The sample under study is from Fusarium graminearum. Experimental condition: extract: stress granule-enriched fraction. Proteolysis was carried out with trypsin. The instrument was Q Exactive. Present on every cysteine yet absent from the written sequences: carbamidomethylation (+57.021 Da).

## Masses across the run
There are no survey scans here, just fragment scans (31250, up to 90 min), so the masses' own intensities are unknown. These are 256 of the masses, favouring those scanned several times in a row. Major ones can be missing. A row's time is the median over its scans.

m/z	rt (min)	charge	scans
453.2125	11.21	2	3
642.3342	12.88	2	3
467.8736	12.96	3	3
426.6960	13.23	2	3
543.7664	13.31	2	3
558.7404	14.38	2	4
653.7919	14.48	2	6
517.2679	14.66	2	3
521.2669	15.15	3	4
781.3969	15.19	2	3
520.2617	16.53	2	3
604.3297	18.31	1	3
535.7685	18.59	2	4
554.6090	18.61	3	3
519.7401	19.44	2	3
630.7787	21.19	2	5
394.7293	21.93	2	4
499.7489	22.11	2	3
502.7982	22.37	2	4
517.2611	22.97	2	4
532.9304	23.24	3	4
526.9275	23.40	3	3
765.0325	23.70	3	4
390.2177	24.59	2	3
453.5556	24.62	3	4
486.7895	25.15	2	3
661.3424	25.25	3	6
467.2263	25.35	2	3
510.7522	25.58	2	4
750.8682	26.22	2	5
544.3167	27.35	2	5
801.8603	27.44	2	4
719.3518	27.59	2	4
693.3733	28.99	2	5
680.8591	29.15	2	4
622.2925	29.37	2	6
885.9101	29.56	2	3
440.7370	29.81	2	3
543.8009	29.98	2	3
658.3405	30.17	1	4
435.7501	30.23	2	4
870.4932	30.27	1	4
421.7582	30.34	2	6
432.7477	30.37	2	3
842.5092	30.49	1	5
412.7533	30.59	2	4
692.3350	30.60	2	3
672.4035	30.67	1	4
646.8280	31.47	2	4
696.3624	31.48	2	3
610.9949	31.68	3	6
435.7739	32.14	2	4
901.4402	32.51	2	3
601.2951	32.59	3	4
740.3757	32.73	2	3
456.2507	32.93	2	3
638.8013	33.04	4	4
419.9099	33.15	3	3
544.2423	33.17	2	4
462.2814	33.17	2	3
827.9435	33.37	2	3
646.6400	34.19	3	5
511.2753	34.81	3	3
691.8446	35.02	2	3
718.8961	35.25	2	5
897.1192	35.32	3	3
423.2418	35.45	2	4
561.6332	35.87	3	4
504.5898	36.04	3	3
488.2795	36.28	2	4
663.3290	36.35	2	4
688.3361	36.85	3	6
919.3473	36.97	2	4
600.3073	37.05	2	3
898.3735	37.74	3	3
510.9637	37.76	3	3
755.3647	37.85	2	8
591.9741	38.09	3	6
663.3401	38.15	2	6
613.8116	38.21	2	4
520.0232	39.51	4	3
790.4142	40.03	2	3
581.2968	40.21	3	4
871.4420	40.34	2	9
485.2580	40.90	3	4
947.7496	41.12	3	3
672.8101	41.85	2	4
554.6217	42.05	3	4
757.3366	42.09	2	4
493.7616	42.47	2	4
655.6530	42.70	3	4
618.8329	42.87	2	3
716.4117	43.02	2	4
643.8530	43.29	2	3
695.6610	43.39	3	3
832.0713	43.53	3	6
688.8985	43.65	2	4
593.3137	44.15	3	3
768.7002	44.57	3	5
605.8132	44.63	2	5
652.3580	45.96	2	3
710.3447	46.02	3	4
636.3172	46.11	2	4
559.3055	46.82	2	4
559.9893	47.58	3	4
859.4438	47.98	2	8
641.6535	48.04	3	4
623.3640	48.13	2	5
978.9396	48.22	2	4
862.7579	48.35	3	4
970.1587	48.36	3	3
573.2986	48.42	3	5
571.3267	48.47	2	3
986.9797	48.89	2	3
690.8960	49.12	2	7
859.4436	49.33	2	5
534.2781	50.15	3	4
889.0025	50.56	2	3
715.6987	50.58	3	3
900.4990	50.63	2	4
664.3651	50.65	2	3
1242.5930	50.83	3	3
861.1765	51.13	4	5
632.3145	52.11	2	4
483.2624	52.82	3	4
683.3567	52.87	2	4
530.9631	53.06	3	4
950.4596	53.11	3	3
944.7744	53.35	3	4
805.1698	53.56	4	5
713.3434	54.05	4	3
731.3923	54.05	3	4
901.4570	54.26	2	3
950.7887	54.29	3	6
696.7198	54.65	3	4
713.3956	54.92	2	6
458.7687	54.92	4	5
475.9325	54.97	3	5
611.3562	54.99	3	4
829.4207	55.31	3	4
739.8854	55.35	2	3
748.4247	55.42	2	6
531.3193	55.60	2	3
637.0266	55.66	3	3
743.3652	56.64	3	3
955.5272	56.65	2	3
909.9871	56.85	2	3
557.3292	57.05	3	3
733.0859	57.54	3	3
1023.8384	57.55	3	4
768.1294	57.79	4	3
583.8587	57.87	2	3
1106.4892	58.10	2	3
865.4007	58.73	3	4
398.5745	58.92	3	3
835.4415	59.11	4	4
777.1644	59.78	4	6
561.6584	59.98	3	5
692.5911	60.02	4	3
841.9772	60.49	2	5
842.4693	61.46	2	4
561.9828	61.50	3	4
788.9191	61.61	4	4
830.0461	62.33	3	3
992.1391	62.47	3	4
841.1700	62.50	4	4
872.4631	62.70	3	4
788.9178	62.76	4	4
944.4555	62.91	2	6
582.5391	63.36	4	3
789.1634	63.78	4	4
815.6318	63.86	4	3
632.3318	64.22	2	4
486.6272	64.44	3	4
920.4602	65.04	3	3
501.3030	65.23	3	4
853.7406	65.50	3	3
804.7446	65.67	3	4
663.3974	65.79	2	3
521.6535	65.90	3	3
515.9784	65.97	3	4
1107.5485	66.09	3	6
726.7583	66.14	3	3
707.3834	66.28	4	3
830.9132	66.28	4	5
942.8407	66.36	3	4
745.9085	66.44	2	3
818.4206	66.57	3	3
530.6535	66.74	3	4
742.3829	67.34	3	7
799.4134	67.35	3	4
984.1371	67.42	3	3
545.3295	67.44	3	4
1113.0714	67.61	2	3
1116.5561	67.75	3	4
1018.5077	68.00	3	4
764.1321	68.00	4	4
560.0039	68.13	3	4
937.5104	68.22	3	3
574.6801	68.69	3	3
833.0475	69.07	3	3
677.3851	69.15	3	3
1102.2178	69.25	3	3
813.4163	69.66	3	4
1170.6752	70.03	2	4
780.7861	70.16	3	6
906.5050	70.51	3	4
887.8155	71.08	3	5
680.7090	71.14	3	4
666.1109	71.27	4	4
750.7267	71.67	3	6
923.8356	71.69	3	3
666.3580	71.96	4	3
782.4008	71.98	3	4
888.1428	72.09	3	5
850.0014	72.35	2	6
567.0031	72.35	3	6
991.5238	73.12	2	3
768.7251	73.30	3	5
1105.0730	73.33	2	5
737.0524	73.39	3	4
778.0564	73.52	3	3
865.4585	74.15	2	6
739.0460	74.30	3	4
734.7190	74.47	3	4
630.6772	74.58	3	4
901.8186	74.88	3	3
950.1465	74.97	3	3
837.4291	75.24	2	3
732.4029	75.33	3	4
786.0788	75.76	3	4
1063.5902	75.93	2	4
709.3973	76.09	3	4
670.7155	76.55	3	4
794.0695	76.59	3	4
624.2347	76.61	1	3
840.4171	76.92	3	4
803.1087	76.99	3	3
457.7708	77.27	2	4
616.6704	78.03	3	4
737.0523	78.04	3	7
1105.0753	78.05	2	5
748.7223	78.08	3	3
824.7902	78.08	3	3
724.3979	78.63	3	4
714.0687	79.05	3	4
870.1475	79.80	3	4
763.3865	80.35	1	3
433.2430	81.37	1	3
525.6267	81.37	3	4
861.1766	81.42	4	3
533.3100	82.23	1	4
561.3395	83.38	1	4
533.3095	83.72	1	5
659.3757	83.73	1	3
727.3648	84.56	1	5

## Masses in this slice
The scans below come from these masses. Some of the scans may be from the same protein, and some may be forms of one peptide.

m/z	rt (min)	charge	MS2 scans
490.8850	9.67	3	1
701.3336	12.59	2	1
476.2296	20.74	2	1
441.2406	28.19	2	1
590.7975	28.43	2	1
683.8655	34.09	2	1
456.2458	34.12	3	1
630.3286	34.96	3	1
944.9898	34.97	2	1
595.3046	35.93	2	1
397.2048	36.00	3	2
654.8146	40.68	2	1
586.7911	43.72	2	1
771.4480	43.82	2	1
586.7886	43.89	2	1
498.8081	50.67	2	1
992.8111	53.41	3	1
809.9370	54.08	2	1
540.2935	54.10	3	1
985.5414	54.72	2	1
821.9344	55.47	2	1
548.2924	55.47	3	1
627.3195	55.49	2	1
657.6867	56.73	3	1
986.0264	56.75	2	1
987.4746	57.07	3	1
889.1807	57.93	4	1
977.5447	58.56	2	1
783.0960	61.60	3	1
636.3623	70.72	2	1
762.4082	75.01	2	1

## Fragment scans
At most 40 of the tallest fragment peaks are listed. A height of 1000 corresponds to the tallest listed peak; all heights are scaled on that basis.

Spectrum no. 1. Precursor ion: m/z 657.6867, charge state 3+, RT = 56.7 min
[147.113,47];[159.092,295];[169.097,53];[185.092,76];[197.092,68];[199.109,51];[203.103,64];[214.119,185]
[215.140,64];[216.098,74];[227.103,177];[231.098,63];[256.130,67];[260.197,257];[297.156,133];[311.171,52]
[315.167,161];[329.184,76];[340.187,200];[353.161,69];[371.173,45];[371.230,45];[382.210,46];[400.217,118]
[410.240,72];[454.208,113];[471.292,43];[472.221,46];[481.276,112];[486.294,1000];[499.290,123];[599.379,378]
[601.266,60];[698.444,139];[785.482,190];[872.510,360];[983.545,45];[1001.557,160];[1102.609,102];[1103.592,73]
Top candidate: VNTLAPSWTESSVLPELK - 99%
Source protein: Levodione reductase (FUG_LOCUS331711, A0A2H3HNZ4, Gibberella zeae)
Matched peaks: y1 (147.113) | y2 (260.197) | y4 (486.294) | y5 (599.379) | y6 (698.444) | y7 (785.482) | y8 (872.510) | y9 (1001.557) | y10 (1102.609) | b2 (214.119) | b3 (315.167) | b5 (499.290) | y3-18 (371.230) | y9-18 (983.545) | b2-17 (197.092) | b3-18 (297.156) | b4-18 (410.240) | b5-18 (481.276) | a5 (471.292) | internal-AP (169.097) | internal-PS (185.092) | internal-PE-28 (199.109) | internal-TE-28 (203.103) | internal-TL (215.140) | internal-NT (216.098) | internal-PE (227.103) | internal-TE (231.098) | internal-APS (256.130) | internal-NTL-18 (311.171) | internal-NTL (329.184) | internal-LPE (340.187) | internal-PSW-18 (353.161) | internal-PSW (371.173) | internal-NTLA (400.217) | internal-PSWT (472.221) | internal-PSWTE (601.266) | imm. W (159.092)

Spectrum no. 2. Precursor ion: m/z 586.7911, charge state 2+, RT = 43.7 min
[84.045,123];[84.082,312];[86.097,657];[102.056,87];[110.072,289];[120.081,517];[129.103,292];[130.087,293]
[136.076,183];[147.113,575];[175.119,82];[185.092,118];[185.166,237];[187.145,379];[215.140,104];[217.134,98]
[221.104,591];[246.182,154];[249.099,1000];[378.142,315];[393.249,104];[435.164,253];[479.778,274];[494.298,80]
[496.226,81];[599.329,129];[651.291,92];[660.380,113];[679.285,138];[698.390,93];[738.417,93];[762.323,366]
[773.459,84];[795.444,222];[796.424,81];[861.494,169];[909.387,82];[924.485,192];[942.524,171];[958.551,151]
Top candidate: (pyro)-QHEGPFTFVK - 99%
Source protein: Levodione reductase (FUG_LOCUS331711, A0A2H3HNZ4, Gibberella zeae)
Matched peaks: y1 (147.113) | y2 (246.182) | y3 (393.249) | y4 (494.298) | y6 (738.417) | y7 (795.444) | y8 (924.485) | b2 (249.099) | b3 (378.142) | b4 (435.164) | b6 (679.285) | y1-18 (129.103) | y1-17 (130.087) | b7-18 (762.323) | b8-18 (909.387) | a1 (84.045) | a2 (221.104) | a6 (651.291) | imm. K-17 (84.082) | imm. E (102.056) | imm. H (110.072) | imm. F (120.081)

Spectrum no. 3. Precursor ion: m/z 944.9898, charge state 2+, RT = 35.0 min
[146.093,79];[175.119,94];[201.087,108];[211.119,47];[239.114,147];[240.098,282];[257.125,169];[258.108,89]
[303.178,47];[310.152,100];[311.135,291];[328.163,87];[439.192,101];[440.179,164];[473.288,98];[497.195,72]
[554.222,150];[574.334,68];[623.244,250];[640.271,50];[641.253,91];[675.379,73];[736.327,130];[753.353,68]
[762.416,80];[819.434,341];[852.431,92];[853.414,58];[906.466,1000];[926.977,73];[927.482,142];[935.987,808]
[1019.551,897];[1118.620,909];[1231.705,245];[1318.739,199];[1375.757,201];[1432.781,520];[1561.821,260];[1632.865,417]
Top candidate: QQAEGGSIVISGSTTGLQR - 99%
Source protein: Levodione reductase (FUG_LOCUS331711, A0A2H3HNZ4, Gibberella zeae)
Matched peaks: y1 (175.119) | y2 (303.178) | y4 (473.288) | y5 (574.334) | y6 (675.379) | y7 (762.416) | y8 (819.434) | y9 (906.466) | y10 (1019.551) | y11 (1118.620) | y12 (1231.705) | y13 (1318.739) | y14 (1375.757) | y15 (1432.781) | y16 (1561.821) | y17 (1632.865) | b2 (257.125) | b3 (328.163) | b2-18 (239.114) | b2-17 (240.098) | b3-18 (310.152) | b3-17 (311.135) | b4-18 (439.192) | b4-17 (440.179) | b6-17 (554.222) | b7-18 (640.271) | b7-17 (641.253) | b8-18 (753.353) | b9-18 (852.431) | b9-17 (853.414) | precursor-18^2+ (935.987) | internal-AE (201.087) | internal-AEG (258.108)

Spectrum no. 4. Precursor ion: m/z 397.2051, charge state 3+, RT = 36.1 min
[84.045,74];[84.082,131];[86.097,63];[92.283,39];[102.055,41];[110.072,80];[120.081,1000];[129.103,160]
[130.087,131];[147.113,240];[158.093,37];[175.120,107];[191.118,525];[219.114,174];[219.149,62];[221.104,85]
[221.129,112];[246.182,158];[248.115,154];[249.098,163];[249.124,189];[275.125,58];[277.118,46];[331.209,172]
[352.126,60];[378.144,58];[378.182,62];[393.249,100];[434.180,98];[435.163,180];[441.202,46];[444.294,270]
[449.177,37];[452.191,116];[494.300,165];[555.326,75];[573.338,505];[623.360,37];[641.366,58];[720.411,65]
Relative to scan 2, the neutral mass is about 17.03 Da heavier. Shared peaks include scan 2's y1, y2, y3 and y4. Moved by the same mass: scan 2's b4 to 452.191.
Top candidate: QHEGPFTFVK - 99%
Source protein: Levodione reductase (FUG_LOCUS331711, A0A2H3HNZ4, Gibberella zeae)
Matched peaks: y1 (147.113) | y2 (246.182) | y3 (393.249) | y4 (494.300) | y5 (641.366) | b4 (452.191) | b5^2+ (275.125) | y1-18 (129.103) | y1-17 (130.087) | y5-18 (623.360) | y6-18 (720.411) | b2-18 (248.115) | b2-17 (249.098) | b3-17 (378.144) | b4-18 (434.180) | b4-17 (435.163) | internal-FT-28 (221.129) | internal-FT (249.124) | imm. E-18 (84.045) | imm. K-17 (84.082) | imm. E (102.055) | imm. H (110.072) | imm. F (120.081)

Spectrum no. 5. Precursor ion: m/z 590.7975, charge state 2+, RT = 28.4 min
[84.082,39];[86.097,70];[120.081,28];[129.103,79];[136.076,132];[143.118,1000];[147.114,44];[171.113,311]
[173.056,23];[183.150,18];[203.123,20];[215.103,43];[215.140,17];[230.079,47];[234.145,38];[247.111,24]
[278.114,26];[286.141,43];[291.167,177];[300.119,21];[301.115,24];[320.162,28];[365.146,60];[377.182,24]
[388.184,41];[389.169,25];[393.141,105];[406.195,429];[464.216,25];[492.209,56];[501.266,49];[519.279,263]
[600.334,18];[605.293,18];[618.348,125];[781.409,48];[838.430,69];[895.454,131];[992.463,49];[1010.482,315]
Top candidate: no peptide assigned

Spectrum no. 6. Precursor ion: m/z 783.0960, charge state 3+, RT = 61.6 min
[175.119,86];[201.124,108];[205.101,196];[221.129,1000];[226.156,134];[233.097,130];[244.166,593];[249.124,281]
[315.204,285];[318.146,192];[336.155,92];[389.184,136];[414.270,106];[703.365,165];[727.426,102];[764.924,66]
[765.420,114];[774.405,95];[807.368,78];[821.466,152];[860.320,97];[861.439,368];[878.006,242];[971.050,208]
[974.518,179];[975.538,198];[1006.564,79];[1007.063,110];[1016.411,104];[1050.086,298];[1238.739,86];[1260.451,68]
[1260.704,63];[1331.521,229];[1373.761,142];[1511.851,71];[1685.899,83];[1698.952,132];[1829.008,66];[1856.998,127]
Top candidate: TFSAWILRPSTILSASSDVAPK - 99%
Source protein: NAD-dependent epimerase/dehydratase domain-containing protein (FUG_LOCUS416618, A0A2H3GBU6, Gibberella zeae)
Matched peaks: y2 (244.166) | y3 (315.204) | y4 (414.270) | y7 (703.365) | y8 (774.405) | y9 (861.439) | y10 (974.518) | y15^2+ (764.924) | y16^2+ (821.466) | y17^2+ (878.006) | y18^2+ (971.050) | y19^2+ (1006.564) | y20^2+ (1050.086) | b2 (249.124) | b3 (336.155) | b8 (975.538) | b12 (1373.761) | y2-18 (226.156) | b3-18 (318.146) | b4-18 (389.184) | a2 (221.129) | internal-LS (201.124) | y15^2+ iso1 (765.420) | y19^2+ iso1 (1007.063)

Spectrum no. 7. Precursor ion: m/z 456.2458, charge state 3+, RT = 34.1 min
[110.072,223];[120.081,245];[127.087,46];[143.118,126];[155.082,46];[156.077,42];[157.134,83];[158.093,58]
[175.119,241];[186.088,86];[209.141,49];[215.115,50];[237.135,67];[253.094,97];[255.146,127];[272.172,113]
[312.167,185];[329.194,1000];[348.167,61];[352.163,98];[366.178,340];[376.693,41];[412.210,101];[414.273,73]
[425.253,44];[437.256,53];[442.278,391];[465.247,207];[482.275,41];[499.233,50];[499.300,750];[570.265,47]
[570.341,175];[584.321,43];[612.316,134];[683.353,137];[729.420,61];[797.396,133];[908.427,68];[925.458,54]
Top candidate: IDHVFANAGLGPR - 99%
Source protein: Levodione reductase (FUG_LOCUS331711, A0A2H3HNZ4, Gibberella zeae)
Matched peaks: y1 (175.119) | y2 (272.172) | y3 (329.194) | y4 (442.278) | y5 (499.300) | y6 (570.341) | b3 (366.178) | b4 (465.247) | b5 (612.316) | b6 (683.353) | b7 (797.396) | b9 (925.458) | y1-17 (158.093) | y2-17 (255.146) | y3-17 (312.167) | y4-17 (425.253) | y5-17 (482.275) | b3-18 (348.167) | b9-17 (908.427) | a5 (584.321) | internal-GP-28 (127.087) | internal-GP (155.082) | internal-AN (186.088) | internal-HV-28 (209.141) | internal-HV (237.135) | internal-DH (253.094) | internal-DHV (352.163) | internal-DHVF (499.233) | imm. H (110.072) | imm. F (120.081)

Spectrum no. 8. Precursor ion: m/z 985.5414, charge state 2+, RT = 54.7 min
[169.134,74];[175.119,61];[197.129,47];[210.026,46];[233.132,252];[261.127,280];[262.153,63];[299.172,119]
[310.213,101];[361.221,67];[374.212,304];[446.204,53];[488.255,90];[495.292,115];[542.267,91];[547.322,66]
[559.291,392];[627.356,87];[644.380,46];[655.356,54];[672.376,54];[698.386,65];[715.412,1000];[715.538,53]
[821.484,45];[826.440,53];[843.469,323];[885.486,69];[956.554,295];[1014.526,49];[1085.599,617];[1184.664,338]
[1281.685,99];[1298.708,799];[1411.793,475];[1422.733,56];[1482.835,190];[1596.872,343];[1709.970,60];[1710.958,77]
Top candidate: M(ox)LLNAINVELQPASVVSR - 99%
Source protein: Levodione reductase (FUG_LOCUS331711, A0A2H3HNZ4, Gibberella zeae)
Matched peaks: y1 (175.119) | y2 (262.153) | y3 (361.221) | y5 (547.322) | y7 (715.412) | y8 (843.469) | y9 (956.554) | y10 (1085.599) | y11 (1184.664) | y12 (1298.708) | y13 (1411.793) | y14 (1482.835) | y15 (1596.872) | y16 (1709.970) | b2 (261.127) | b3 (374.212) | b4 (488.255) | b5 (559.291) | b6 (672.376) | b8 (885.486) | b9 (1014.526) | y7-17 (698.386) | y8-17 (826.440) | y12-17 (1281.685) | b2-64 (197.129) | b3-64 (310.213) | b5-64 (495.292) | b5-17 (542.267) | b6-17 (655.356) | b8-64 (821.484) | a2 (233.132) | a6 (644.380) | internal-LNA (299.172)

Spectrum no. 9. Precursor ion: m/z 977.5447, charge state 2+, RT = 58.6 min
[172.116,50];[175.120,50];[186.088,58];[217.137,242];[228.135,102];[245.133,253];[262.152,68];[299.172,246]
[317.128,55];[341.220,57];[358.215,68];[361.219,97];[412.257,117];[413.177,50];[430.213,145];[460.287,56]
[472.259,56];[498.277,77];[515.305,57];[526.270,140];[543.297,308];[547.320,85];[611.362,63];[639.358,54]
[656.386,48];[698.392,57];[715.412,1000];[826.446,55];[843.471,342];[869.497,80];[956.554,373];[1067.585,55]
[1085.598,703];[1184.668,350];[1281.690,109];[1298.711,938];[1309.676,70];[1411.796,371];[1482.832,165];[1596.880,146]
Against scan 8, this peptide measures about 15.99 Da lighter. Shared peaks include that scan's y8, y9, y10, y11, y12, y13, y14 and y15. Shifted by that mass: that scan's b2 to 245.133, b3 to 358.215, b4 to 472.259, b5 to 543.297, b6 to 656.386.
Top candidate: MLLNAINVELQPASVVSR - 99%
Source protein: Levodione reductase (FUG_LOCUS331711, A0A2H3HNZ4, Gibberella zeae)
Matched peaks: y1 (175.120) | y2 (262.152) | y3 (361.219) | y4 (460.287) | y5 (547.320) | y7 (715.412) | y8 (843.471) | y9 (956.554) | y10 (1085.598) | y11 (1184.668) | y12 (1298.711) | y13 (1411.796) | y14 (1482.832) | y15 (1596.880) | b2 (245.133) | b3 (358.215) | b4 (472.259) | b5 (543.297) | b6 (656.386) | b8 (869.497) | y7-17 (698.392) | y8-17 (826.446) | y10-18 (1067.585) | y12-17 (1281.690) | b5-17 (526.270) | b6-17 (639.358) | a2 (217.137) | a5 (515.305) | internal-NA (186.088) | internal-LN (228.135) | internal-LNA (299.172) | internal-LLN (341.220) | internal-LLNA (412.257)

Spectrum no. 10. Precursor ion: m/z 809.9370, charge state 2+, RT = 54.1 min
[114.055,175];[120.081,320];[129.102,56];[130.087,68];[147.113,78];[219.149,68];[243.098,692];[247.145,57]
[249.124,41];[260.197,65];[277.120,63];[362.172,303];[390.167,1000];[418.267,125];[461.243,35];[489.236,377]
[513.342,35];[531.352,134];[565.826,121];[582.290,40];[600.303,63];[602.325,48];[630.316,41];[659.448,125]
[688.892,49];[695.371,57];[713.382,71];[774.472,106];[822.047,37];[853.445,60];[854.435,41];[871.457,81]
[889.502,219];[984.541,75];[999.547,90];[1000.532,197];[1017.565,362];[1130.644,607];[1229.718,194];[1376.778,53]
Top candidate: (ac)-AEFVIQDDKLSALK - 99%
Source protein: Levodione reductase (FUG_LOCUS331711, A0A2H3HNZ4, Gibberella zeae)
Matched peaks: y1 (147.113) | y2 (260.197) | y4 (418.267) | y5 (531.352) | y6 (659.448) | y7 (774.472) | y8 (889.502) | y9 (1017.565) | y10 (1130.644) | y10^2+ (565.826) | y11 (1229.718) | y12 (1376.778) | y12^2+ (688.892) | b1 (114.055) | b2 (243.098) | b3 (390.167) | b4 (489.236) | b5 (602.325) | y1-18 (129.102) | y1-17 (130.087) | y5-18 (513.342) | y9-18 (999.547) | y9-17 (1000.532) | a3 (362.172) | a4 (461.243) | internal-FV-28 (219.149) | internal-FV (247.145) | internal-EF-28 (249.124) | internal-EF (277.120) | imm. F (120.081)

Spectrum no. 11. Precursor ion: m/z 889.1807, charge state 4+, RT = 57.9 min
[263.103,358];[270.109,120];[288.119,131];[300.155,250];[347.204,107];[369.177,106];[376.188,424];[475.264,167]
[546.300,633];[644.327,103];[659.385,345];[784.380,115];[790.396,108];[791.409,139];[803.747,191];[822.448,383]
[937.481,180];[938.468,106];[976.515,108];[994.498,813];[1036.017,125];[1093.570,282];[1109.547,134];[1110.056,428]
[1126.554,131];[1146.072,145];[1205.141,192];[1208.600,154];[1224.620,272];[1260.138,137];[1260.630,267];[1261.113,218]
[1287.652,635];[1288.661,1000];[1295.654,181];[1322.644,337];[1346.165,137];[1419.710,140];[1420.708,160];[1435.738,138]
Top candidate: DLASEAEFTAAGTAPGHHQNIINDVGDYLAQTAR - 99%
Source protein: Uncharacterized protein (FUG_LOCUS680, A0A4E9D0A8, Gibberella zeae)
Matched peaks: y3 (347.204) | y4 (475.264) | y5 (546.300) | y6 (659.385) | y7 (822.448) | y8 (937.481) | y9 (994.498) | y10 (1093.570) | y11 (1208.600) | y12 (1322.644) | y13 (1435.738) | y20^2+ (1110.056) | y23^2+ (1224.620) | y24^2+ (1260.138) | y25^2+ (1295.654) | y26^2+ (1346.165) | y27^2+ (1419.710) | b3 (300.155) | b4-18 (369.177) | internal-ASE-18 (270.109) | internal-ASE (288.119) | y24^2+ iso1 (1260.630)

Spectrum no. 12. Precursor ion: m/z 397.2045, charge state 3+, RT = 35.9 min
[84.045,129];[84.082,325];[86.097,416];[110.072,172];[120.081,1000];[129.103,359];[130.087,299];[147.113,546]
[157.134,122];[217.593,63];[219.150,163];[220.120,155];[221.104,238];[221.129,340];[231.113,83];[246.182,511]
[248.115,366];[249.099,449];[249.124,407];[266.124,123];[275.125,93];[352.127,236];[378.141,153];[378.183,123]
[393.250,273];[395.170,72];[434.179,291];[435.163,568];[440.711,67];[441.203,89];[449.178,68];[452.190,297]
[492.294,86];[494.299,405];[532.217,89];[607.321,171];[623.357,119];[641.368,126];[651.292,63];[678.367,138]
Same precursor as scan 4 and at about the same time. Recurring here: that scan's b4, b5^2+, y1, y2, y3, y4 and y5.
Top candidate: QHEGPFTFVK - 99%
Source protein: Levodione reductase (FUG_LOCUS331711, A0A2H3HNZ4, Gibberella zeae)
Matched peaks: y1 (147.113) | y2 (246.182) | y3 (393.250) | y4 (494.299) | y5 (641.368) | b2 (266.124) | b3 (395.170) | b4 (452.190) | b5^2+ (275.125) | y1-18 (129.103) | y1-17 (130.087) | y5-18 (623.357) | b2-18 (248.115) | b2-17 (249.099) | b3-17 (378.141) | b4-18 (434.179) | b4-17 (435.163) | b4-18^2+ (217.593) | b5-17 (532.217) | internal-FT-28 (221.129) | internal-FT-18 (231.113) | internal-FT (249.124) | imm. E-18 (84.045) | imm. K-17 (84.082) | imm. H (110.072) | imm. F (120.081)

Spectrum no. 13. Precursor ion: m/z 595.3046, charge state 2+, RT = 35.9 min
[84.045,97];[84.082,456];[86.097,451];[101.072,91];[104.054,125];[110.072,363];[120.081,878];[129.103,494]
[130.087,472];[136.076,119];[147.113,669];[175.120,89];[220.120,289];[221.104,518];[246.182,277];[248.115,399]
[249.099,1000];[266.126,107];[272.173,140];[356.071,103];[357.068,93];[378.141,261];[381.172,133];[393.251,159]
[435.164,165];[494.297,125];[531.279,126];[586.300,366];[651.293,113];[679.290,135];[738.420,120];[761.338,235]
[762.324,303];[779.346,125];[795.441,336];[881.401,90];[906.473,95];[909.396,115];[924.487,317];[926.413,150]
The same neutral mass as scan 4, at another charge and at about the same time. The peaks in common include scan 4's y1, y2, y3 and y4.
Top candidate: QHEGPFTFVK - 99%
Source protein: Levodione reductase (FUG_LOCUS331711, A0A2H3HNZ4, Gibberella zeae)
Matched peaks: y1 (147.113) | y2 (246.182) | y3 (393.251) | y4 (494.297) | y6 (738.420) | y7 (795.441) | y8 (924.487) | y9^2+ (531.279) | b2 (266.126) | y1-18 (129.103) | y1-17 (130.087) | y8-18 (906.473) | b2-18 (248.115) | b2-17 (249.099) | b3-17 (378.141) | b4-17 (435.164) | b6-17 (679.290) | b7-18 (779.346) | b8-18 (926.413) | a1 (101.072) | precursor-18^2+ (586.300) | imm. E-18 (84.045) | imm. K-17 (84.082) | imm. H (110.072) | imm. F (120.081)

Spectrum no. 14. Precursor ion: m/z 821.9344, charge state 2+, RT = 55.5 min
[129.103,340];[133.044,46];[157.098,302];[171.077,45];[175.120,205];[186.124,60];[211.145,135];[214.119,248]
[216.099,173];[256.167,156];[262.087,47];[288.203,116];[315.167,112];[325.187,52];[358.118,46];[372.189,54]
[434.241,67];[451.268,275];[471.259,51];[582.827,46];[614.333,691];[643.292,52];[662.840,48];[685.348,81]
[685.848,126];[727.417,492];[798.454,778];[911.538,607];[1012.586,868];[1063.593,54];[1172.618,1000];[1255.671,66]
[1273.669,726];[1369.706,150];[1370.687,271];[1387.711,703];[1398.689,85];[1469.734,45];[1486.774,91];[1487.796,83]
Top candidate: GVVNTCTLAIYYLR - 99%
Source protein: Levodione reductase (FUG_LOCUS331711, A0A2H3HNZ4, Gibberella zeae)
Matched peaks: y1 (175.120) | y2 (288.203) | y3 (451.268) | y4 (614.333) | y5 (727.417) | y6 (798.454) | y7 (911.538) | y8 (1012.586) | y9 (1172.618) | y10 (1273.669) | y11 (1387.711) | y12 (1486.774) | b2 (157.098) | b3 (256.167) | b5 (471.259) | y3-17 (434.241) | y11-18 (1369.706) | y11-17 (1370.687) | y11-18^2+ (685.348) | y11-17^2+ (685.848) | a2 (129.103) | internal-VN-28 (186.124) | internal-VN (214.119) | internal-NT (216.099) | internal-TC (262.087) | internal-VNT (315.167) | imm. C(cam) (133.044)

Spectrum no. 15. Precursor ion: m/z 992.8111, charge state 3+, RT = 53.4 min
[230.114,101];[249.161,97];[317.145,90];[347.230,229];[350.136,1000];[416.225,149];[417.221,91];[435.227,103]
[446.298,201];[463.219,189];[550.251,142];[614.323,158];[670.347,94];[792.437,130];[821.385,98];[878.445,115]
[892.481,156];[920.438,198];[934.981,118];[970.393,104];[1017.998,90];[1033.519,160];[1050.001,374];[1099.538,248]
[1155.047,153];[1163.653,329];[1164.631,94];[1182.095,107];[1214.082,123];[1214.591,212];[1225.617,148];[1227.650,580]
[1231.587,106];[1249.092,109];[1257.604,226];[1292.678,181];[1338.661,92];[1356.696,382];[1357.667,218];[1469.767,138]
Top candidate: ADYLSTQVDDNGDLIEPTHALM(ox)DVSLK - 90%
Source protein: Levodione reductase (FUG_LOCUS331711, A0A2H3HNZ4, Gibberella zeae)
Matched peaks: y3 (347.230) | y4 (446.298) | y8 (892.481) | y11 (1227.650) | y11^2+ (614.323) | y12 (1356.696) | y13 (1469.767) | y17^2+ (934.981) | y19^2+ (1050.001) | y20^2+ (1099.538) | y22^2+ (1214.082) | y23^2+ (1257.604) | b3 (350.136) | b4 (463.219) | b5 (550.251) | y12-64 (1292.678) | y12-18 (1338.661) | y19-64^2+ (1017.998) | y21-17^2+ (1155.047) | y22-64^2+ (1182.095) | y23-17^2+ (1249.092) | a4 (435.227) | internal-TQ (230.114) | internal-STQ (317.145) | y22^2+ iso1 (1214.591)

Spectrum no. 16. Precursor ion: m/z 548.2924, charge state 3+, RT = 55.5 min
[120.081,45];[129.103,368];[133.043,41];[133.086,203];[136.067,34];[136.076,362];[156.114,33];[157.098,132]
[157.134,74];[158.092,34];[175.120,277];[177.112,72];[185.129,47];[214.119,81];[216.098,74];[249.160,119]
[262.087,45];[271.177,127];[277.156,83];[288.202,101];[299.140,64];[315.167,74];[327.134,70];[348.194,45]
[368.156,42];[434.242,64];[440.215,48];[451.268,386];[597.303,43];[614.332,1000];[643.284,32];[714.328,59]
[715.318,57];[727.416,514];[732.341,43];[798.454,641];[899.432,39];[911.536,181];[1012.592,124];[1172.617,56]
Same neutral mass as scan 14, at another charge and at about the same time. The peaks in common include that scan's y2, y3, y4, y5, y6, y7, y8 and y9.
Top candidate: GVVNTCTLAIYYLR - 99%
Source protein: Levodione reductase (FUG_LOCUS331711, A0A2H3HNZ4, Gibberella zeae)
Matched peaks: y1 (175.120) | y2 (288.202) | y3 (451.268) | y4 (614.332) | y5 (727.416) | y6 (798.454) | y7 (911.536) | y8 (1012.592) | y9 (1172.617) | b2 (157.098) | b7 (732.341) | y1-17 (158.092) | y2-17 (271.177) | y3-17 (434.242) | y4-17 (597.303) | b7-18 (714.328) | b9-17 (899.432) | a2 (129.103) | internal-LA-28 (157.134) | internal-LA (185.129) | internal-VN (214.119) | internal-NT (216.098) | internal-IY-28 (249.160) | internal-TC (262.087) | internal-IY (277.156) | internal-YY-28 (299.140) | internal-VNT (315.167) | internal-YY (327.134) | internal-AIY (348.194) | imm. C(cam) (133.043) | imm. Y (136.076)

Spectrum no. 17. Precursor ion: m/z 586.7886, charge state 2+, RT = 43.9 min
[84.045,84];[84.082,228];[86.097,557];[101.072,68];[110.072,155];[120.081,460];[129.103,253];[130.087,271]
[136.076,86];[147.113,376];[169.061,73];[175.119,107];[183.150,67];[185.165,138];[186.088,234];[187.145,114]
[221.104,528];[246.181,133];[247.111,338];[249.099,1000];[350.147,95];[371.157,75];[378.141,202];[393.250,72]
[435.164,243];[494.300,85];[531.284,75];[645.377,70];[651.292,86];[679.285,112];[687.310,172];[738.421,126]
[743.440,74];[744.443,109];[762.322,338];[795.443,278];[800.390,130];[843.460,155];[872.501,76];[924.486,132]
The same precursor as scan 2 and at about the same time. Shared peaks include scan 2's b6, y1, y2, y3, y4, y6, y7 and y8.
Top candidate: (pyro)-QHEGPFTFVK - 99%
Source protein: Levodione reductase (FUG_LOCUS331711, A0A2H3HNZ4, Gibberella zeae)
Matched peaks: y1 (147.113) | y2 (246.181) | y3 (393.250) | y4 (494.300) | y6 (738.421) | y7 (795.443) | y8 (924.486) | b2 (249.099) | b3 (378.141) | b4 (435.164) | b6 (679.285) | y1-18 (129.103) | y1-17 (130.087) | b7-18 (762.322) | a1 (84.045) | a2 (221.104) | a3 (350.147) | a6 (651.292) | imm. K-17 (84.082) | imm. Q (101.072) | imm. H (110.072) | imm. F (120.081)

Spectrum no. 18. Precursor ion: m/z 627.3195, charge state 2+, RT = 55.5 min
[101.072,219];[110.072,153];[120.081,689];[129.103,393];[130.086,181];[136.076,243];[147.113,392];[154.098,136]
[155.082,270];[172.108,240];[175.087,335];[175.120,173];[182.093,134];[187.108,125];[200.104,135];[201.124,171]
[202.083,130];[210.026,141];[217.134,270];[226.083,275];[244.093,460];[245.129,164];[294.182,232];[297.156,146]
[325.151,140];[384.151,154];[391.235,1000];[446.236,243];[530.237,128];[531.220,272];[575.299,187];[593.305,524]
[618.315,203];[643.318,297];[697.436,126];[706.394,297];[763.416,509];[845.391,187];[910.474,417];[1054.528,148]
Top candidate: not identified

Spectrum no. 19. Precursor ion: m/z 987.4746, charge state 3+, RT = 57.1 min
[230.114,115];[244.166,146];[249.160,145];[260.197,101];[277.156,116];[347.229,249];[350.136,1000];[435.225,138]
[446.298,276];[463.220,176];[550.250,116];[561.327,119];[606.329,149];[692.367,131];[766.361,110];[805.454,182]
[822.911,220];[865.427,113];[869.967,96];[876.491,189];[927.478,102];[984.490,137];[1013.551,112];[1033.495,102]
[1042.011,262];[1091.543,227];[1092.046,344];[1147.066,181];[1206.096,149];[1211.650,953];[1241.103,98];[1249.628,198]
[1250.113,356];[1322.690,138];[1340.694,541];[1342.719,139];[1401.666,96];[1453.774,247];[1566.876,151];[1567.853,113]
Compared with scan 15, the neutral mass is about 16.01 Da lighter. The peaks in common include that scan's b3, b4, b5, y3 and y4. Moved by the same mass, divided by the ion's charge: that scan's y8 to 876.491, y11 to 1211.650, y11^2+ to 606.329, y12 to 1340.694, y13 to 1453.774.
Top candidate: ADYLSTQVDDNGDLIEPTHALMDVSLK - 99%
Source protein: Levodione reductase (FUG_LOCUS331711, A0A2H3HNZ4, Gibberella zeae)
Matched peaks: y2 (260.197) | y3 (347.229) | y4 (446.298) | y5 (561.327) | y6 (692.367) | y7 (805.454) | y8 (876.491) | y9 (1013.551) | y11 (1211.650) | y11^2+ (606.329) | y12 (1340.694) | y13 (1453.774) | y14 (1566.876) | y16^2+ (869.967) | y18^2+ (984.490) | y19^2+ (1042.011) | y20^2+ (1091.543) | y22^2+ (1206.096) | y23^2+ (1249.628) | b3 (350.136) | b4 (463.220) | b5 (550.250) | y12-18 (1322.690) | y19-17^2+ (1033.495) | y21-17^2+ (1147.066) | y23-17^2+ (1241.103) | a4 (435.225) | internal-TQ (230.114) | internal-YL-28 (249.160) | internal-YL (277.156) | y20^2+ iso1 (1092.046)

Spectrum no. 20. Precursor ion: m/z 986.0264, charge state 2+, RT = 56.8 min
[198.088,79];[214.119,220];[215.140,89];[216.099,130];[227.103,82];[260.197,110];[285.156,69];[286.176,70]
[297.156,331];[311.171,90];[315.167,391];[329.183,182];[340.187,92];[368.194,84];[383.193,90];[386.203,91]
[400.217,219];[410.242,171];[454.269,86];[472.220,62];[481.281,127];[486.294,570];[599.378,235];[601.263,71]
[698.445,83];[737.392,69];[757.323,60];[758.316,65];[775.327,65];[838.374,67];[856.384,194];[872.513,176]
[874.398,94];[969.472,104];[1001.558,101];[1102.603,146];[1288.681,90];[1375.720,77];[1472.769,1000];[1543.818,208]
Same neutral mass as scan 1, in a different charge state and at about the same time. Recurring here: that scan's b3, y2, y4, y5, y6, y8, y9 and y10.
Top candidate: VNTLAPSWTESSVLPELK - 99%
Source protein: Levodione reductase (FUG_LOCUS331711, A0A2H3HNZ4, Gibberella zeae)
Matched peaks: y2 (260.197) | y4 (486.294) | y5 (599.378) | y6 (698.445) | y8 (872.513) | y9 (1001.558) | y10 (1102.603) | y11 (1288.681) | y12 (1375.720) | y13 (1472.769) | y14 (1543.818) | b2 (214.119) | b3 (315.167) | b3-18 (297.156) | b4-18 (410.242) | b5-18 (481.281) | internal-NT-18 (198.088) | internal-TL (215.140) | internal-NT (216.099) | internal-PE (227.103) | internal-TLA (286.176) | internal-NTL-18 (311.171) | internal-NTL (329.183) | internal-LPE (340.187) | internal-NTLA (400.217) | internal-PSWT (472.220) | internal-PSWTE (601.263)

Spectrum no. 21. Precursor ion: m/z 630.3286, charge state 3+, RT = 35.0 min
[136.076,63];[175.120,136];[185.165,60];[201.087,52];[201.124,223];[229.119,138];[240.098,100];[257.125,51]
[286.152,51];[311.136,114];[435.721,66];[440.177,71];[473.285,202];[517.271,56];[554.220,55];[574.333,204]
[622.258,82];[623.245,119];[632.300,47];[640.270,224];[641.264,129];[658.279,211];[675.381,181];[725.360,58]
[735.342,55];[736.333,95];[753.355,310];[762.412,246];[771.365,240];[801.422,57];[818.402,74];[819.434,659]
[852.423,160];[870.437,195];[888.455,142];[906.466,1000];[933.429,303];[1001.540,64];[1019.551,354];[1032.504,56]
The same neutral mass as scan 3, in a different charge state and at about the same time. The peaks in common include scan 3's y1, y4, y5, y6, y7, y8, y9 and y10.
Top candidate: QQAEGGSIVISGSTTGLQR - 99%
Source protein: Levodione reductase (FUG_LOCUS331711, A0A2H3HNZ4, Gibberella zeae)
Matched peaks: y1 (175.120) | y4 (473.285) | y5 (574.333) | y6 (675.381) | y7 (762.412) | y8 (819.434) | y9 (906.466) | y10 (1019.551) | b2 (257.125) | b7 (658.279) | b8 (771.365) | b9 (870.437) | y2-17 (286.152) | y8-18 (801.422) | y9-18 (888.455) | y10-18 (1001.540) | b2-17 (240.098) | b3-17 (311.136) | b4-17 (440.177) | b6-17 (554.220) | b7-18 (640.270) | b8-18 (753.355) | b9-18 (852.423) | internal-AE (201.087) | internal-SI (201.124)

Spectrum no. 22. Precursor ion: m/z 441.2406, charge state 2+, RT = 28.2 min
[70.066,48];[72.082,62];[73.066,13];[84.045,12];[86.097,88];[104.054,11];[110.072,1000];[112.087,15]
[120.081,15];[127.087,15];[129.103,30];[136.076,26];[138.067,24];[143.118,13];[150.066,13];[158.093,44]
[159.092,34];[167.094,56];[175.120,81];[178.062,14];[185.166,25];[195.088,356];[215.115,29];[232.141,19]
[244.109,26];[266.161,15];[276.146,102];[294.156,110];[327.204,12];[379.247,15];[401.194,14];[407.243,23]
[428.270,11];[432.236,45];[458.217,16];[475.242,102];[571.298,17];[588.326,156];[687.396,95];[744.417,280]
Top candidate: HGVIGWGR - 99%
Source protein: Levodione reductase (FUG_LOCUS331711, A0A2H3HNZ4, Gibberella zeae)
Matched peaks: y1 (175.120) | y2 (232.141) | y4 (475.242) | y5 (588.326) | y6 (687.396) | y7 (744.417) | b2 (195.088) | b3 (294.156) | b4 (407.243) | y1-17 (158.093) | y2-17 (215.115) | y3-17 (401.194) | y4-17 (458.217) | y5-17 (571.298) | b3-18 (276.146) | a2 (167.094) | a3 (266.161) | a4 (379.247) | precursor-18^2+ (432.236) | internal-GW (244.109) | internal-GVIG (327.204) | imm. V (72.082) | imm. L/I (86.097) | imm. H (110.072) | imm. R-17 (112.087) | imm. W (159.092)

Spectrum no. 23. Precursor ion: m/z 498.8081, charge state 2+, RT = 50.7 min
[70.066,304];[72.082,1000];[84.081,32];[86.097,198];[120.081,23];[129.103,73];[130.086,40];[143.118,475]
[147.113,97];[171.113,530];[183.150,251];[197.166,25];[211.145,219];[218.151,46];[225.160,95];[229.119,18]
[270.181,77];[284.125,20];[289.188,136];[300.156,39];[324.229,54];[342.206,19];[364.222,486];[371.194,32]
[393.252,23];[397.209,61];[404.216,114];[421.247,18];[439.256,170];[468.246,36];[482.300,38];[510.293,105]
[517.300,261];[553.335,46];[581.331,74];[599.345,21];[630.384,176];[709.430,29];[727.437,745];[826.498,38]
Top candidate: GLVPLLDAAK - 99%
Source protein: Levodione reductase (FUG_LOCUS331711, A0A2H3HNZ4, Gibberella zeae)
Matched peaks: y1 (147.113) | y2 (218.151) | y3 (289.188) | y4 (404.216) | y5 (517.300) | y6 (630.384) | y7 (727.437) | y7^2+ (364.222) | y8 (826.498) | b2 (171.113) | b3 (270.181) | y1-18 (129.103) | y1-17 (130.086) | y7-18 (709.430) | a2 (143.118) | internal-PL-28 (183.150) | internal-PL (211.145) | internal-LD (229.119) | internal-LDA (300.156) | internal-PLL (324.229) | internal-LLD (342.206) | internal-LDAA (371.194) | internal-PLLD (439.256) | internal-PLLDA (510.293) | internal-PLLDAA (581.331) | imm. P (70.066) | imm. V (72.082) | imm. K-17 (84.081) | imm. L/I (86.097)

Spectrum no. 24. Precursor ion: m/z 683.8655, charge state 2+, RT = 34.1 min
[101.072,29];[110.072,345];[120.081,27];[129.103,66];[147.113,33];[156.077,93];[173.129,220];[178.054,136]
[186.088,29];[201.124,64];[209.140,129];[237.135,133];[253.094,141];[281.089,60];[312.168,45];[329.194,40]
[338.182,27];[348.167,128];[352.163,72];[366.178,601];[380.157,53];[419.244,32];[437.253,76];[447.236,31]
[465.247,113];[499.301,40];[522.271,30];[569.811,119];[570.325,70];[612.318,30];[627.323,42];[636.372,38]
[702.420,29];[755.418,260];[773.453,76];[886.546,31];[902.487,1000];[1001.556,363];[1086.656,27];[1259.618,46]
Same neutral mass as scan 7, in a different charge state and at about the same time. Recurring here: that scan's b3, b4, b5, y3 and y5.
Top candidate: IDHVFANAGLGPR - 99%
Source protein: Levodione reductase (FUG_LOCUS331711, A0A2H3HNZ4, Gibberella zeae)
Matched peaks: y3 (329.194) | y5 (499.301) | y8 (755.418) | y9 (902.487) | y10 (1001.556) | y11^2+ (569.811) | y12^2+ (627.323) | b3 (366.178) | b4 (465.247) | b5 (612.318) | y3-17 (312.168) | b3-18 (348.167) | b4-18 (447.236) | a2 (201.124) | a3 (338.182) | a4 (437.253) | internal-AN (186.088) | internal-HV-28 (209.140) | internal-HV (237.135) | internal-DH (253.094) | internal-DHV (352.163) | imm. H (110.072) | imm. F (120.081)

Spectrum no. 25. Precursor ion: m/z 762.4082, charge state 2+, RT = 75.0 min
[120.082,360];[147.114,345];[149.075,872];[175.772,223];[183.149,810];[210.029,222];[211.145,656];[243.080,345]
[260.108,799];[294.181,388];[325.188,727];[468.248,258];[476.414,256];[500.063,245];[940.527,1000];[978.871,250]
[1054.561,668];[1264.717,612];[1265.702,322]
Top candidate: MQPLNPFLAAFFK - 90%
Source protein: VPS9 domain-containing protein (FUG_LOCUS477356, A0A2H3H189, Gibberella zeae)
Matched peaks: y1 (147.114) | y2 (294.181) | y8 (940.527) | y9 (1054.561) | y11 (1264.717) | b2 (260.108) | b2-17 (243.080) | internal-PL-28 (183.149) | internal-PL (211.145) | internal-PLN (325.188) | imm. F (120.082)

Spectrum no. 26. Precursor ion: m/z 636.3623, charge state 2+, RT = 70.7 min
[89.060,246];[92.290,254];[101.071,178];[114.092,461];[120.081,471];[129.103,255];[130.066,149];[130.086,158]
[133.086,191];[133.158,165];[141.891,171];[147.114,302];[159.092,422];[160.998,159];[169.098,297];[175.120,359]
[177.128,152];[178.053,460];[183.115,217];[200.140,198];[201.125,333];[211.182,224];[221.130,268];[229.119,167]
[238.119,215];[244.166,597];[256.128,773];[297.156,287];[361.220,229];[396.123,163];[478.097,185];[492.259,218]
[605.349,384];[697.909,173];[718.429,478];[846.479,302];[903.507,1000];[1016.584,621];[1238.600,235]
Top candidate: none found

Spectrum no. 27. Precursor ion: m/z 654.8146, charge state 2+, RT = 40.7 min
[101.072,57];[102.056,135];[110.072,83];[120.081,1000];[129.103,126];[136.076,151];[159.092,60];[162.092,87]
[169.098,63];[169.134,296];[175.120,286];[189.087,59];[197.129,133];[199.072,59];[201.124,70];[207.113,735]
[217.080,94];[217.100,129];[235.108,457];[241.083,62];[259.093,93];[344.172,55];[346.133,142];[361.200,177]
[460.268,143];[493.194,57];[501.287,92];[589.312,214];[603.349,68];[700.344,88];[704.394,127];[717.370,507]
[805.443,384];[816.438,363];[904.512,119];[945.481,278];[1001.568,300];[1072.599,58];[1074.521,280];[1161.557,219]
Top candidate: FSEEVQEVWR - 99%
Source protein: Uncharacterized protein (FUG_LOCUS680, A0A4E9D0A8, Gibberella zeae)
Matched peaks: y1 (175.120) | y2 (361.200) | y3 (460.268) | y4 (589.312) | y5 (717.370) | y6 (816.438) | y7 (945.481) | y8 (1074.521) | y9 (1161.557) | b2 (235.108) | b4 (493.194) | y2-17 (344.172) | y5-17 (700.344) | b2-18 (217.100) | a2 (207.113) | internal-EE-18 (241.083) | internal-EE (259.093) | imm. Q (101.072) | imm. E (102.056) | imm. F (120.081) | imm. W (159.092)

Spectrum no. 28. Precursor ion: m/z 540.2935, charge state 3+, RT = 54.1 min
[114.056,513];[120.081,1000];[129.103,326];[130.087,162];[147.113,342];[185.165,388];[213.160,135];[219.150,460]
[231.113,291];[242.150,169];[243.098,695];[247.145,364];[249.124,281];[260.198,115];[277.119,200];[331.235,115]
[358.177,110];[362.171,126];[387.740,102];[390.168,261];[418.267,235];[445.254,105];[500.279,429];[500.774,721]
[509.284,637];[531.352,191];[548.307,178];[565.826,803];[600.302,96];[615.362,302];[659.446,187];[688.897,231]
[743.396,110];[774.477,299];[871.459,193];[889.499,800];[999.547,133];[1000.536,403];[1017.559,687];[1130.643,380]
Same neutral mass as scan 10, at another charge and at about the same time. Recurring here: scan 10's y5, y6, y7, y8, y9, y10, y10^2+ and y12^2+.
Top candidate: (ac)-AEFVIQDDKLSALK - 99%
Source protein: Levodione reductase (FUG_LOCUS331711, A0A2H3HNZ4, Gibberella zeae)
Matched peaks: y1 (147.113) | y2 (260.198) | y3 (331.235) | y4 (418.267) | y5 (531.352) | y6 (659.446) | y7 (774.477) | y7^2+ (387.740) | y8 (889.499) | y8^2+ (445.254) | y9 (1017.559) | y9^2+ (509.284) | y10 (1130.643) | y10^2+ (565.826) | y11^2+ (615.362) | y12^2+ (688.897) | b1 (114.056) | b2 (243.098) | b3 (390.168) | y1-18 (129.103) | y1-17 (130.087) | y9-18 (999.547) | y9-17 (1000.536) | y9-18^2+ (500.279) | y9-17^2+ (500.774) | a3 (362.171) | internal-VI-28 (185.165) | internal-VI (213.160) | internal-FV-28 (219.150) | internal-IQ (242.150) | internal-FV (247.145) | internal-EF-28 (249.124) | internal-EF (277.119) | imm. F (120.081)

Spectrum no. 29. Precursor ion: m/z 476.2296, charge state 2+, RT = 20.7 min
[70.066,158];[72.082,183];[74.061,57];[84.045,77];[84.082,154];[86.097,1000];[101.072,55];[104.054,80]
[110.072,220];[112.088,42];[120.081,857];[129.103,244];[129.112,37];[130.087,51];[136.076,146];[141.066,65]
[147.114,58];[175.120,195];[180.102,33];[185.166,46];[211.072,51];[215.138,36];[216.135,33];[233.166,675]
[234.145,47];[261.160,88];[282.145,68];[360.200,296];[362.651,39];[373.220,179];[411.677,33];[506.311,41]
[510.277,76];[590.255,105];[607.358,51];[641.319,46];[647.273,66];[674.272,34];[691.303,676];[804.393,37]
Top candidate: FITDDQGR - 99%
Source protein: Catechol dioxygenase (FUG_LOCUS145212, A0A2H3GAL0, Gibberella zeae)
Matched peaks: y1 (175.120) | y3 (360.200) | y5 (590.255) | y6 (691.303) | y7 (804.393) | b2 (261.160) | y6-17 (674.272) | a2 (233.166) | internal-IT (215.138) | imm. T (74.061) | imm. Q-17 (84.045) | imm. L/I (86.097) | imm. Q (101.072) | imm. R-17 (112.088) | imm. F (120.081) | imm. R (129.112)

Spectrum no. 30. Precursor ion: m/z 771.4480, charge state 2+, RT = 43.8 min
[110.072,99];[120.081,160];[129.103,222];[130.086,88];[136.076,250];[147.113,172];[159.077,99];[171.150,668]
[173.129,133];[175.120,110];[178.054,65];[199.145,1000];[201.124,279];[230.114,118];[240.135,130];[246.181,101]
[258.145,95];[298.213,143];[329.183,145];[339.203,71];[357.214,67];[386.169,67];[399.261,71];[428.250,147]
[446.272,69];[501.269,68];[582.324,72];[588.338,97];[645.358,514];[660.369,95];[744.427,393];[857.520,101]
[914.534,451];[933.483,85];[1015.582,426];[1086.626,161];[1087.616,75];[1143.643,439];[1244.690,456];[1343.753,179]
Top candidate: VVVTGATGLVGNDIVK - 99%
Source protein: NAD-dependent epimerase/dehydratase domain-containing protein (FUG_LOCUS416618, A0A2H3GBU6, Gibberella zeae)
Matched peaks: y1 (147.113) | y2 (246.181) | y5 (588.338) | y6 (645.358) | y7 (744.427) | y8 (857.520) | y9 (914.534) | y10 (1015.582) | y11 (1086.626) | y12 (1143.643) | y13 (1244.690) | y14 (1343.753) | b2 (199.145) | b3 (298.213) | b4 (399.261) | y1-18 (129.103) | y1-17 (130.086) | a2 (171.150) | internal-TG (159.077) | internal-VT-28 (173.129) | internal-VT (201.124) | internal-TGA (230.114) | internal-VTG-18 (240.135) | internal-VTG (258.145) | internal-VTGA (329.183) | internal-VVTG (357.214) | internal-VGND (386.169)

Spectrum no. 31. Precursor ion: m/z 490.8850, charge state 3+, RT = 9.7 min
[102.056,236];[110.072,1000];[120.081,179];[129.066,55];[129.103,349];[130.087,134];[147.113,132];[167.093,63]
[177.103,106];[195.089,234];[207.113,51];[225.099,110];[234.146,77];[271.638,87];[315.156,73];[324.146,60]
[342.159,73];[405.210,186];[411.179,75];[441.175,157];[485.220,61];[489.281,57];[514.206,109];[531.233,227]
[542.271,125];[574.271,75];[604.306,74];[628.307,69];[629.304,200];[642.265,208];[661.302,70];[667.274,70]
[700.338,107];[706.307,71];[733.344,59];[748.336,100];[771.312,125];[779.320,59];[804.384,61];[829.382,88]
Top candidate: HSDTPEAEDARDK - 99%
Source protein: Phenylacetaldoxime dehydratase (FUG_LOCUS296812, A0A2H3H217, Gibberella zeae)
Matched peaks: y1 (147.113) | y4 (489.281) | y5 (604.306) | y6 (733.344) | y7 (804.384) | b2 (225.099) | b4 (441.175) | b6 (667.274) | y1-18 (129.103) | y1-17 (130.087) | precursor-17^3+ (485.220) | imm. E (102.056) | imm. H (110.072)

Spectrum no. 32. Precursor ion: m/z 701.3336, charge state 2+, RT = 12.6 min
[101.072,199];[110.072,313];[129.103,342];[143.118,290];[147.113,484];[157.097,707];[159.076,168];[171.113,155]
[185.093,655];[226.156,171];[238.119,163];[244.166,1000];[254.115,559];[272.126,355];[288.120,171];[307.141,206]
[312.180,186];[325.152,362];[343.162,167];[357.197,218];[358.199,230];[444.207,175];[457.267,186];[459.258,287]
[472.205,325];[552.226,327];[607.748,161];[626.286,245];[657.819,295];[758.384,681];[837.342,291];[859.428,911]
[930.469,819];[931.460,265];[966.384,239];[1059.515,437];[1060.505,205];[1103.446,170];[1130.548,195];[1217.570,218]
Top candidate: SPSAEATGGNASGAPK - 99%
Source protein: Catechol dioxygenase (FUG_LOCUS145212, A0A2H3GAL0, Gibberella zeae)
Matched peaks: y1 (147.113) | y2 (244.166) | y5 (459.258) | y9 (758.384) | y10 (859.428) | y11 (930.469) | y12 (1059.515) | y13 (1130.548) | y14 (1217.570) | y15^2+ (657.819) | b2 (185.093) | b3 (272.126) | b4 (343.162) | b5 (472.205) | y1-18 (129.103) | y2-18 (226.156) | b3-18 (254.115) | b4-18 (325.152) | b7-18 (626.286) | a2 (157.097) | a5 (444.207) | internal-SA (159.076) | internal-SAE (288.120)

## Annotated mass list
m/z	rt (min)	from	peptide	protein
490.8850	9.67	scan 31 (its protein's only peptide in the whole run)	HSDTPEAEDARDK	Phenylacetaldoxime dehydratase (A0A2H3H217) (rests on one peptide)
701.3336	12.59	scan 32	SPSAEATGGNASGAPK	Catechol dioxygenase (A0A2H3GAL0)
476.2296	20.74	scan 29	FITDDQGR	Catechol dioxygenase (A0A2H3GAL0)
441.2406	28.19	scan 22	HGVIGWGR	Levodione reductase (A0A2H3HNZ4)
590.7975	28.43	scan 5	not assigned	-
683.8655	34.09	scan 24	IDHVFANAGLGPR	Levodione reductase (A0A2H3HNZ4)
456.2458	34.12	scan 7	IDHVFANAGLGPR	Levodione reductase (A0A2H3HNZ4)
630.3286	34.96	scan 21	QQAEGGSIVISGSTTGLQR	Levodione reductase (A0A2H3HNZ4)
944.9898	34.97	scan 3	QQAEGGSIVISGSTTGLQR	Levodione reductase (A0A2H3HNZ4)
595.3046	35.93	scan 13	QHEGPFTFVK	Levodione reductase (A0A2H3HNZ4)
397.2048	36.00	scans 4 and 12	QHEGPFTFVK	Levodione reductase (A0A2H3HNZ4)
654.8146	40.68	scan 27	FSEEVQEVWR	Uncharacterized protein (A0A4E9D0A8)
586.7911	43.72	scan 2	(pyro)-QHEGPFTFVK	Levodione reductase (A0A2H3HNZ4)
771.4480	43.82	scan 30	VVVTGATGLVGNDIVK	NAD-dependent epimerase/dehydratase domain-containing protein (A0A2H3GBU6)
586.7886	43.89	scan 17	(pyro)-QHEGPFTFVK	Levodione reductase (A0A2H3HNZ4)
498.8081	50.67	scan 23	GLVPLLDAAK	Levodione reductase (A0A2H3HNZ4)
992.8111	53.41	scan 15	ADYLSTQVDDNGDLIEPTHALM(ox)DVSLK	Levodione reductase (A0A2H3HNZ4)
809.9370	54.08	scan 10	(ac)-AEFVIQDDKLSALK	Levodione reductase (A0A2H3HNZ4)
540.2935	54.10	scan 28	(ac)-AEFVIQDDKLSALK	Levodione reductase (A0A2H3HNZ4)
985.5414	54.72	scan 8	M(ox)LLNAINVELQPASVVSR	Levodione reductase (A0A2H3HNZ4)
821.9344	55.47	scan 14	GVVNTCTLAIYYLR	Levodione reductase (A0A2H3HNZ4)
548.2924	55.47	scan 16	GVVNTCTLAIYYLR	Levodione reductase (A0A2H3HNZ4)
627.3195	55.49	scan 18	not assigned	-
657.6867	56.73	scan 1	VNTLAPSWTESSVLPELK	Levodione reductase (A0A2H3HNZ4)
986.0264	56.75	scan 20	VNTLAPSWTESSVLPELK	Levodione reductase (A0A2H3HNZ4)
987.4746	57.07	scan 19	ADYLSTQVDDNGDLIEPTHALMDVSLK	Levodione reductase (A0A2H3HNZ4)
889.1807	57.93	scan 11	DLASEAEFTAAGTAPGHHQNIINDVGDYLAQTAR	Uncharacterized protein (A0A4E9D0A8)
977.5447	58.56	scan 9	MLLNAINVELQPASVVSR	Levodione reductase (A0A2H3HNZ4)
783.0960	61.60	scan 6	TFSAWILRPSTILSASSDVAPK	NAD-dependent epimerase/dehydratase domain-containing protein (A0A2H3GBU6)
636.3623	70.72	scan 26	not assigned	-
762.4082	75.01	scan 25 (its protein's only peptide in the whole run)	MQPLNPFLAAFFK	VPS9 domain-containing protein (A0A2H3H189) (rests on one peptide)

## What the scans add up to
- Scans 1, 2, 3, 4, 7, 8, 9, 10, 12, 13, 14, 15, 16, 17, 19, 20, 21, 22, 23, 24 and 28: 10 peptides of Levodione reductase (FUG_LOCUS331711, A0A2H3HNZ4, Gibberella zeae). These scans cover residues 2-15, 54-63, 86-158, 169-186 and 191-226 of its 283 residues.
- Scans 6 and 30: 2 peptides of NAD-dependent epimerase/dehydratase domain-containing protein (FUG_LOCUS416618, A0A2H3GBU6, Gibberella zeae). These scans cover residues 3-18 and 164-185 of its 231 residues.
- Scans 11 and 27: 2 peptides of Uncharacterized protein (FUG_LOCUS680, A0A4E9D0A8, Gibberella zeae). These scans cover residues 43-76 and 134-143 of its 317 residues.
- Scans 29 and 32: 2 peptides of Catechol dioxygenase (FUG_LOCUS145212, A0A2H3GAL0, Gibberella zeae). These scans cover residues 2-17 and 196-203 of its 301 residues.